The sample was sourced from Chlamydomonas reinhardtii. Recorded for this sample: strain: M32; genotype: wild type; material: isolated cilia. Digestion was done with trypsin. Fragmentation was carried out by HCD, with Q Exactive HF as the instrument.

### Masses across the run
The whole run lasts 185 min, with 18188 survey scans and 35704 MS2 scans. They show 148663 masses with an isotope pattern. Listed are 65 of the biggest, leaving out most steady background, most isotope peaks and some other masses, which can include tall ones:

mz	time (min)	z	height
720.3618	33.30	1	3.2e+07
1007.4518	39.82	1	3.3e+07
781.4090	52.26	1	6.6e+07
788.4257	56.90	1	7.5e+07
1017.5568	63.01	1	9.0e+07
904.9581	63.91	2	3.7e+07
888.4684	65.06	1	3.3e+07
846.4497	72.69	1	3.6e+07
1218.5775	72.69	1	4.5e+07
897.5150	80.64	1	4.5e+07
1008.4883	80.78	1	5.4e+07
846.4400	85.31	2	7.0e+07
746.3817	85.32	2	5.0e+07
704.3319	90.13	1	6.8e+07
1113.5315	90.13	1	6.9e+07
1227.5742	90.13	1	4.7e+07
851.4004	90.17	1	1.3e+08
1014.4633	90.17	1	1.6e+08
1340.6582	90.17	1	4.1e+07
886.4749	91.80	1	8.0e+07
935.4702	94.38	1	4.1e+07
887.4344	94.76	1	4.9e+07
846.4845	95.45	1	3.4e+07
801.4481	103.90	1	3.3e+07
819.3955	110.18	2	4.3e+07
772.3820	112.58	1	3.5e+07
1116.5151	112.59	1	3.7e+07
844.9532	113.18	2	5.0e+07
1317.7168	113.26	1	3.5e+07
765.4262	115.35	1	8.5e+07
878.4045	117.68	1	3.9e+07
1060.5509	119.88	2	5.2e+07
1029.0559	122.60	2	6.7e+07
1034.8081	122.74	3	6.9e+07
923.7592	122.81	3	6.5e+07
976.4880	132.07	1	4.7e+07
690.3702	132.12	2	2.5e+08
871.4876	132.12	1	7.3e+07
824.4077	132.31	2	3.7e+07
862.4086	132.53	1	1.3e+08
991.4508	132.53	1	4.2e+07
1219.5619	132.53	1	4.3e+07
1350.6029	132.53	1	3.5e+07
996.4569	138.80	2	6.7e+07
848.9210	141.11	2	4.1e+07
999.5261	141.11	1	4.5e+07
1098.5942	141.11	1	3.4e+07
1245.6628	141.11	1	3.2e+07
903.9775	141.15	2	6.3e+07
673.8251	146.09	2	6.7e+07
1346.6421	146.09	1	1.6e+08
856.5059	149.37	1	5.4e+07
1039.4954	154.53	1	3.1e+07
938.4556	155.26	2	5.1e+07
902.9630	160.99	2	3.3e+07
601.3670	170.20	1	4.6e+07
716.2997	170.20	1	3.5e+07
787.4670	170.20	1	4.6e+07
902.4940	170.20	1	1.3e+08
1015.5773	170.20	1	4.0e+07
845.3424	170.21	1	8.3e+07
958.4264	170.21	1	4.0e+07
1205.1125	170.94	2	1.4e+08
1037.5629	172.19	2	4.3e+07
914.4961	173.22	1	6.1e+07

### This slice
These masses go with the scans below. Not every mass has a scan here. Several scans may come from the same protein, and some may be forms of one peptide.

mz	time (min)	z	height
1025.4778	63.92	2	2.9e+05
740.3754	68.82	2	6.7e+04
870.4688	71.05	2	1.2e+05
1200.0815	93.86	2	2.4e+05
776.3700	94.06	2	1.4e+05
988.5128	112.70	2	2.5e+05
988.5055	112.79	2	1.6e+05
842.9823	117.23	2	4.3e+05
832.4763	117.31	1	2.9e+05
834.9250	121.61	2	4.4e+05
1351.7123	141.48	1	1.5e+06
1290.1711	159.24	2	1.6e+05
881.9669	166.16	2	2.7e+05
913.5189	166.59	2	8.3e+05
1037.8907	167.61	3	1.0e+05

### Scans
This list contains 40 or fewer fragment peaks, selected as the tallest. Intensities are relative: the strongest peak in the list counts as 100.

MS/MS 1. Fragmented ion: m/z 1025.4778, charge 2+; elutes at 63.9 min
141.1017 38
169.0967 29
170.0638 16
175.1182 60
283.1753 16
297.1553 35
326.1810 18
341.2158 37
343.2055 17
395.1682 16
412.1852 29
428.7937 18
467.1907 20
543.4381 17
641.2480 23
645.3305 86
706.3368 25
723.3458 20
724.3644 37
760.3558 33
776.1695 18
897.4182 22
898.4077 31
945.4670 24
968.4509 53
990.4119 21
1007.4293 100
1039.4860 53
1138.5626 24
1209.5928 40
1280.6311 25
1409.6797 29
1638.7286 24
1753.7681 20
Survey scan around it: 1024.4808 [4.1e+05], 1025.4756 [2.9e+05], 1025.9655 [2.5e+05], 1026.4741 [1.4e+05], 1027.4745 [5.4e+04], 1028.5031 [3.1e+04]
Peptide call: PAQDGGDEAAVAAHDAGSSPAR [very high]
From: PF6 protein (CHLRE_10g434400v5, Q9ATK5)
Peak identities: y1 at 175.1182, y3 at 343.2055, y7 at 645.3305, y8 at 760.3558, y9 at 897.4182, y10 at 968.4509, y11 at 1039.4860, y12 at 1138.5626, y13 at 1209.5928, y14 at 1280.6311, y15 at 1409.6797, y18 at 1638.7286, y19 at 1753.7681, b2 at 169.0967, b3 at 297.1553, b4 at 412.1852, b7 at 641.2480, y3-17 at 326.1810, a2 at 141.1017, int(AAHD) at 395.1682

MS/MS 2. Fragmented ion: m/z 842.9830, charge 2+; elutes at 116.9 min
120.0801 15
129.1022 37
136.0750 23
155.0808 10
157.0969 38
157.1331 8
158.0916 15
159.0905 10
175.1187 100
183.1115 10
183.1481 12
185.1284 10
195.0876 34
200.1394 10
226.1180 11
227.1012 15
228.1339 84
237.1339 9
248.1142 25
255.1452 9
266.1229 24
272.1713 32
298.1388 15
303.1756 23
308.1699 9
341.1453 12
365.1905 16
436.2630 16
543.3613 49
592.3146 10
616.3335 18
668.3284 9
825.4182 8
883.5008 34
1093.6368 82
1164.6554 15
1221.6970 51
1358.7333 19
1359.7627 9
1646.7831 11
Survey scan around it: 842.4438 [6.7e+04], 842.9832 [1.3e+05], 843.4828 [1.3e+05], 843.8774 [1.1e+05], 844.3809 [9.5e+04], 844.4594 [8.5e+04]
Peptide call: GVAVHGAPLPGADLAALR [very high]
From: PF6 protein (CHLRE_10g434400v5, Q9ATK5)
Peak identities: y1 at 175.1187, y5 at 543.3613, y9 at 883.5008, y11 at 1093.6368, y12 at 1164.6554, y13 at 1221.6970, y14 at 1358.7333, b2 at 157.0969, b3 at 228.1339, b7 at 592.3146, y1-17 at 158.0916, a2 at 129.1022, a3 at 200.1394, int(PG) at 155.0808, int(LA-28) at 157.1331, int(LA) at 185.1284, int(HG) at 195.0876, int(GAP) at 226.1180, int(VH) at 237.1339, int(HGA) at 266.1229, int(AVH) at 308.1699, int(PGAD) at 341.1453, int(AVHG) at 365.1905

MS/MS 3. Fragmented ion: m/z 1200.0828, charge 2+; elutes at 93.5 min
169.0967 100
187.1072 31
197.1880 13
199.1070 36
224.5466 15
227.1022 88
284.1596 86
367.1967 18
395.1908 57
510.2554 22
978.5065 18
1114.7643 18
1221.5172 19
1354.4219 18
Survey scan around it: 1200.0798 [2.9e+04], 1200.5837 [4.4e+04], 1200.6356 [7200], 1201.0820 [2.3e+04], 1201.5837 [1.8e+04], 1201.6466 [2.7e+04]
Peptide call: TLNQVIHGDATGGAGAEEPAPEPAP [low]
From: PF6 protein (CHLRE_10g434400v5, Q9ATK5), if the peptide is right
Peak identities: y2 at 187.1072, y3 at 284.1596, y5 at 510.2554, b9 at 978.5065, y2-18 at 169.0967, y4-18 at 395.1908

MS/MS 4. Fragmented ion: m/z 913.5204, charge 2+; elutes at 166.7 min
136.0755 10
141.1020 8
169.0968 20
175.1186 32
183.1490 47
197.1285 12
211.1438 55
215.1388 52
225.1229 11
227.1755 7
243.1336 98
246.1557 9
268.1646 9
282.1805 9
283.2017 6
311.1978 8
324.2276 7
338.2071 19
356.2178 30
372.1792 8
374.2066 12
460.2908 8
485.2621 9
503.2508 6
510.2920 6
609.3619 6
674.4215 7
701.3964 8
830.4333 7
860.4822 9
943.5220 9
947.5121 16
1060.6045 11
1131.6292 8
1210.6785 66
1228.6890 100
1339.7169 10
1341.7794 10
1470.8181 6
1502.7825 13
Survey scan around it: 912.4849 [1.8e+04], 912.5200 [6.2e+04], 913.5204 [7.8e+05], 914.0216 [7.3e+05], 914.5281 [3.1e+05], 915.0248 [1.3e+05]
Peptide call: ELLELPALSGETIATIR [very high]
From: PF6 protein (CHLRE_10g434400v5, Q9ATK5)
Peak identities: y1 at 175.1186, y4 at 460.2908, y6 at 674.4215, y8 at 860.4822, y9 at 947.5121, y10 at 1060.6045, y11 at 1131.6292, y12 at 1228.6890, y13 at 1341.7794, y14 at 1470.8181, b2 at 243.1336, b3 at 356.2178, b4 at 485.2621, y12-18 at 1210.6785, b2-18 at 225.1229, b3-18 at 338.2071, a2 at 215.1388, int(PA-28) at 141.1020, int(PA) at 169.0968, int(LL) at 227.1755, int(LPA) at 282.1805
Likely also present: LPIYEPGLLEVVQEAR, 2+, precursor 913.52. Ions: b2 at 211.1438, y2 at 246.1557, b3 at 324.2276, y6 at 701.3964, y7 at 830.4333, y8 at 943.5220, y12 at 1339.7169, y13 at 1502.7825

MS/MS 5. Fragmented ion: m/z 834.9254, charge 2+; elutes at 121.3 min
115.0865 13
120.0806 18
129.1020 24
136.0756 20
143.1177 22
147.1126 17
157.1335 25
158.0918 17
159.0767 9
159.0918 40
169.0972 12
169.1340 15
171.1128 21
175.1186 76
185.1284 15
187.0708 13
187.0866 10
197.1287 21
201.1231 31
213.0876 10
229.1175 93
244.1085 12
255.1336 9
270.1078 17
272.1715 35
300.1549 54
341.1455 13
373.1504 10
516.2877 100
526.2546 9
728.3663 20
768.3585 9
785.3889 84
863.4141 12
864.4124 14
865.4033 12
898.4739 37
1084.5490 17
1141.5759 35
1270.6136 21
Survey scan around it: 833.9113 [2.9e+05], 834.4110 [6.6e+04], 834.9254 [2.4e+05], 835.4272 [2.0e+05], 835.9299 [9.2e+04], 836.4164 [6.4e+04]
Peptide call: LDAVEGWLGPDGAAAAR [very high]
From: PF6 protein (CHLRE_10g434400v5, Q9ATK5)
Peak identities: y1 at 175.1186, y6 at 516.2877, y8 at 728.3663, y9 at 785.3889, y10 at 898.4739, y11 at 1084.5490, y12 at 1141.5759, y13 at 1270.6136, b2 at 229.1175, b3 at 300.1549, y1-17 at 158.0918, y9-17 at 768.3585, a2 at 201.1231, int(AV-28) at 143.1177, int(DA-28) at 159.0767, int(AV) at 171.1128, int(DA) at 187.0708, int(PD) at 213.0876, int(GW) at 244.1085, int(GPD) at 270.1078, int(PDGA) at 341.1455, int(EGW) at 373.1504, immonium W at 159.0918

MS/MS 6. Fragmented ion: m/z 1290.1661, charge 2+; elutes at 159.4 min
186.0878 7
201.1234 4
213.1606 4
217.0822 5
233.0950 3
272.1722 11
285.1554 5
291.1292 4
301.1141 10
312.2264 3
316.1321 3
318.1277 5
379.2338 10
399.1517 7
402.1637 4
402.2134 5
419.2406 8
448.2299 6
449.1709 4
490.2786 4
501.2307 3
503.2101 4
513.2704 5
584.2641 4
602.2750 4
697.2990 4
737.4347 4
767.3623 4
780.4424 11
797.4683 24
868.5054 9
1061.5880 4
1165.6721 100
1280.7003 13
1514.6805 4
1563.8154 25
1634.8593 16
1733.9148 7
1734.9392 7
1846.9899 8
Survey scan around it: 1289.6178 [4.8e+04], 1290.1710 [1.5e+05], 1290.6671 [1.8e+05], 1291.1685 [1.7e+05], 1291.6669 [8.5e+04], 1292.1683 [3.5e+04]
Peptide call: MTTDGQVLVAPADDPSLAPPLAPFR [very high]
From: PF6 protein (CHLRE_10g434400v5, Q9ATK5)
Peak identities: y3 at 419.2406, y4 at 490.2786, y7 at 797.4683, y8 at 868.5054, y11 at 1165.6721, y12 at 1280.7003, y15 at 1563.8154, y16 at 1634.8593, y17 at 1733.9148, b2 at 233.0950, b4 at 449.1709, y3-17 at 402.2134, y7-17 at 780.4424, b3-18 at 316.1321, int(GQ) at 186.0878, int(SL) at 201.1234, int(VL) at 213.1606, int(TD) at 217.0822, int(GQV) at 285.1554, int(DGQ) at 301.1141, int(VLV) at 312.2264, int(TTD) at 318.1277, int(LAPP) at 379.2338, int(PADD) at 399.1517, int(TDGQ) at 402.1637

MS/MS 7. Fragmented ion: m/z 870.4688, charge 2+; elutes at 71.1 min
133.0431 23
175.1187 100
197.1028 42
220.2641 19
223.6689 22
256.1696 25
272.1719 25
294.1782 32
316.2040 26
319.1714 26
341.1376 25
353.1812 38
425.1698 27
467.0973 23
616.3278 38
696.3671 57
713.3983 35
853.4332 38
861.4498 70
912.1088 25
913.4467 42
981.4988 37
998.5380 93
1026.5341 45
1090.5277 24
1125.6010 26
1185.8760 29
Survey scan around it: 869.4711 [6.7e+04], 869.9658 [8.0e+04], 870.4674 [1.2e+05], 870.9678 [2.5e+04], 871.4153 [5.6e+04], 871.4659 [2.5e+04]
Peptide call: RGLESAGGGQLPPVTSGR at M+1 [high]
From: PF6 protein (CHLRE_10g434400v5, Q9ATK5)
Peak identities: y1 at 175.1187, y3 at 319.1714, y7 at 713.3983, y12 at 1125.6010, b10 at 913.4467, b11 at 1026.5341, y7-17 at 696.3671, b2-17 at 197.1028, a11 at 998.5380, prec-17^2+ at 861.4498

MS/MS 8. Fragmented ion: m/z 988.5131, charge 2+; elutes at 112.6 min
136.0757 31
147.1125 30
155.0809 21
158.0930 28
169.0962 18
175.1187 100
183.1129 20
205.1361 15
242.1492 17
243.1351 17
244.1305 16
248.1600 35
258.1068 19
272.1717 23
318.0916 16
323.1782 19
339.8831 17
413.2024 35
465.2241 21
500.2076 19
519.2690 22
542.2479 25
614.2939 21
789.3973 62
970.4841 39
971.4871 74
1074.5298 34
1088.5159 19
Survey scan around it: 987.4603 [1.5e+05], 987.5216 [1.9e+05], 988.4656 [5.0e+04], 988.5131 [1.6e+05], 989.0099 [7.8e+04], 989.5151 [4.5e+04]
Peptide call: PAVGGHNVGGLDIPSLDETK [high]
From: PF6 protein (CHLRE_10g434400v5, Q9ATK5)
Peak identities: y1 at 147.1125, y2 at 248.1600, b2 at 169.0962, b6 at 519.2690, b9 at 789.3973, b12 at 1074.5298, int(DIPS) at 413.2024, int(PSLDE) at 542.2479

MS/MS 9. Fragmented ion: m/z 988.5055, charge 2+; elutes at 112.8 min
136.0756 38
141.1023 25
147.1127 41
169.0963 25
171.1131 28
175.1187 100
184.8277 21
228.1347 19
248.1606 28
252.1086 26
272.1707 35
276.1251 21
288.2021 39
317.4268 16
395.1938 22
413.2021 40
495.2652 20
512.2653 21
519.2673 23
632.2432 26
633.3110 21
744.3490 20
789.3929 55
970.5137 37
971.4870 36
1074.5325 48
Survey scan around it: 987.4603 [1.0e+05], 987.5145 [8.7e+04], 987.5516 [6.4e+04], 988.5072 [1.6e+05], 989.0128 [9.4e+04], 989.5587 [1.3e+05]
The same precursor as scan 8 and at about the same time. Recurring here: that scan's b2, b6, b9, b12, y1 and y2.
Peptide call: PAVGGHNVGGLDIPSLDETK [high]
From: PF6 protein (CHLRE_10g434400v5, Q9ATK5)
Peak identities: y1 at 147.1127, y2 at 248.1606, b2 at 169.0963, b6 at 519.2673, b7 at 633.3110, b9 at 789.3929, b12 at 1074.5325, a2 at 141.1023, int(AVG) at 228.1347, int(GGH) at 252.1086, int(DIPS) at 413.2021

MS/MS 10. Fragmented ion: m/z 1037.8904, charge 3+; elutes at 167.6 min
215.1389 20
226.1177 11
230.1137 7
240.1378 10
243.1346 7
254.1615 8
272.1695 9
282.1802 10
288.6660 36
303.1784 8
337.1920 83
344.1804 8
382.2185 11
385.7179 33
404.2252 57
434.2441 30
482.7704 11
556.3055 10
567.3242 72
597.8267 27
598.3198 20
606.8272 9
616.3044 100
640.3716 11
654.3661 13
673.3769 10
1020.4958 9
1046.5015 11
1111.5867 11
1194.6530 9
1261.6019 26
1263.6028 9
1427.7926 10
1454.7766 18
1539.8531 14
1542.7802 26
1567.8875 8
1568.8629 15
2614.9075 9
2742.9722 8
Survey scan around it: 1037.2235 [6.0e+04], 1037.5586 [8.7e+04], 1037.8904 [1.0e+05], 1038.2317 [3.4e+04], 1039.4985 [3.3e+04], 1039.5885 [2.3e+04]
Peptide call: RPQPPPPPPFTLELPAIGSATLTDPDTGAR at M+2 [very high]
From: PF6 protein (CHLRE_10g434400v5, Q9ATK5)
Peak identities: y3 at 303.1784, y4 at 404.2252, y6 at 616.3044, y10 at 1046.5015, y13 at 1261.6019, y16 at 1542.7802, b2 at 254.1615, b3 at 382.2185, b4^2+ at 240.1378, b5^2+ at 288.6660, b6 at 673.3769, b6^2+ at 337.1920, b7^2+ at 385.7179, b8^2+ at 434.2441, b9^2+ at 482.7704, b10^2+ at 556.3055, b11^2+ at 606.8272, b13 at 1454.7766, b11-18^2+ at 597.8267, b11-17^2+ at 598.3198, b12-18^2+ at 654.3661, int(TL) at 215.1389, int(PQ) at 226.1177, int(TGA) at 230.1137, int(LE) at 243.1346, int(LPA) at 282.1802, int(TLE) at 344.1804

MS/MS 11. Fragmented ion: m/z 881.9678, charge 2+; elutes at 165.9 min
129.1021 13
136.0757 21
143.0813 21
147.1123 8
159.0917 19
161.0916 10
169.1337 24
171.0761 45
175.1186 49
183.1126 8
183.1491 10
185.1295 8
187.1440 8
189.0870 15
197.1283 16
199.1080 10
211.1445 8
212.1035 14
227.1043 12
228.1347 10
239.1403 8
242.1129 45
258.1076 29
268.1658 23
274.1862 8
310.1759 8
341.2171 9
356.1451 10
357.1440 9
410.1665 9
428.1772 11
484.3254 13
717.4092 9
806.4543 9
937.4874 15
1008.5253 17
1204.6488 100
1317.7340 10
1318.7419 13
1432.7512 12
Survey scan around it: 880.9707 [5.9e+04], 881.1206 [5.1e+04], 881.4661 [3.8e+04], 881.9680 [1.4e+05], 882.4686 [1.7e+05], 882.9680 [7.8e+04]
Peptide call: STAADLPVAMNLSAFVR [very high]
From: PF6 protein (CHLRE_10g434400v5, Q9ATK5)
Peak identities: y1 at 175.1186, y2 at 274.1862, y7 at 806.4543, y8 at 937.4874, y9 at 1008.5253, y11 at 1204.6488, y12 at 1317.7340, y13 at 1432.7512, b2 at 189.0870, b2-18 at 171.0761, b3-18 at 242.1129, b5-18 at 428.1772, a2 at 161.0916, int(AA) at 143.0813, int(PV-28) at 169.1337, int(LP-28) at 183.1491, int(PV) at 197.1283, int(LP) at 211.1445, int(NL) at 228.1347, int(AAD) at 258.1076, int(PVA) at 268.1658, y12 iso1 at 1318.7419

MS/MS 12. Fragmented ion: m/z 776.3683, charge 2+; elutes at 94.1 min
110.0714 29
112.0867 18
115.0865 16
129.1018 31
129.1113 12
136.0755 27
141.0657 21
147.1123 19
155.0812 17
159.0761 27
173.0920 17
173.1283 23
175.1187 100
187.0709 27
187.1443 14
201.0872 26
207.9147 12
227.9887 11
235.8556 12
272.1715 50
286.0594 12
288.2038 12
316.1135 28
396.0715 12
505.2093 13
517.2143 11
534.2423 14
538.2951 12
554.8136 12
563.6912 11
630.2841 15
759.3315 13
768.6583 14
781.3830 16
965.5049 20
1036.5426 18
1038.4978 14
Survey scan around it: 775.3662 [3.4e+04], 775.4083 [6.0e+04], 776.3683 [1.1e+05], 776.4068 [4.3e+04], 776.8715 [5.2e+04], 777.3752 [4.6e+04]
Peptide call: ADEAEAALNESYLR [very high]
From: PF6 protein (CHLRE_10g434400v5, Q9ATK5)
Peak identities: y1 at 175.1187, y2 at 288.2038, y4 at 538.2951, y6 at 781.3830, y8 at 965.5049, y9 at 1036.5426, b2 at 187.0709, b3 at 316.1135, a2 at 159.0761, immonium R-17 at 112.0867, immonium Y at 136.0755

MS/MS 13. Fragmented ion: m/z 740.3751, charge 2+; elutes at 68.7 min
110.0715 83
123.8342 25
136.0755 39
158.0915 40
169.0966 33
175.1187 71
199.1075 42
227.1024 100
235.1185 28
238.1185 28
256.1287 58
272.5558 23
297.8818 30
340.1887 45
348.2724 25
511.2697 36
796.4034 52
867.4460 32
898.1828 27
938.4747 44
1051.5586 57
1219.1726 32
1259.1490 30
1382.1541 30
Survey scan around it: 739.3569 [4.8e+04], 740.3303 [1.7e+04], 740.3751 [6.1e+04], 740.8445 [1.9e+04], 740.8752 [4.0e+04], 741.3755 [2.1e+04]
Peptide call: MAPELAAGVEAHQR [high]
From: PF6 protein (CHLRE_10g434400v5, Q9ATK5)
Peak identities: y1 at 175.1187, y4 at 511.2697, y7 at 796.4034, y8 at 867.4460, y9 at 938.4747, y10 at 1051.5586, y1-17 at 158.0915, int(AP) at 169.0966, int(PE-28) at 199.1075, int(PE) at 227.1024, immonium H at 110.0715

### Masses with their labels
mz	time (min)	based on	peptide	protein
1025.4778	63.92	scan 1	PAQDGGDEAAVAAHDAGSSPAR	PF6 protein (Q9ATK5)
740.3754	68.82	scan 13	MAPELAAGVEAHQR	PF6 protein (Q9ATK5)
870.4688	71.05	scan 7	RGLESAGGGQLPPVTSGR at M+1	PF6 protein (Q9ATK5)
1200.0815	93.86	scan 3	TLNQVIHGDATGGAGAEEPAPEPAP (uncertain)	PF6 protein (Q9ATK5), if the peptide is right
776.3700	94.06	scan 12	ADEAEAALNESYLR	PF6 protein (Q9ATK5)
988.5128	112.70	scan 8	PAVGGHNVGGLDIPSLDETK	PF6 protein (Q9ATK5)
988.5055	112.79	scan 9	PAVGGHNVGGLDIPSLDETK	PF6 protein (Q9ATK5)
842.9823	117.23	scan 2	GVAVHGAPLPGADLAALR	PF6 protein (Q9ATK5)
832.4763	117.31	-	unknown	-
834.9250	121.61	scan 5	LDAVEGWLGPDGAAAAR	PF6 protein (Q9ATK5)
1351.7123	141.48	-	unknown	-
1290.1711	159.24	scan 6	MTTDGQVLVAPADDPSLAPPLAPFR	PF6 protein (Q9ATK5)
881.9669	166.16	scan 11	STAADLPVAMNLSAFVR	PF6 protein (Q9ATK5)
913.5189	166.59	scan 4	ELLELPALSGETIATIR	PF6 protein (Q9ATK5)
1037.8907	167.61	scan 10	RPQPPPPPPFTLELPAIGSATLTDPDTGAR at M+2	PF6 protein (Q9ATK5)

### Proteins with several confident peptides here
- Scans 1, 2, 4, 5, 6, 7, 8, 9, 10, 11, 12 and 13: 11 peptides of PF6 protein (CHLRE_10g434400v5, Q9ATK5). These scans cover residues 821-837, 856-869, 1085-1127, 1166-1182, 1266-1295, 1779-1795, 2058-2071, 2193-2232 and 2257-2276 of its 2301 residues. Scan 3 may belong here too.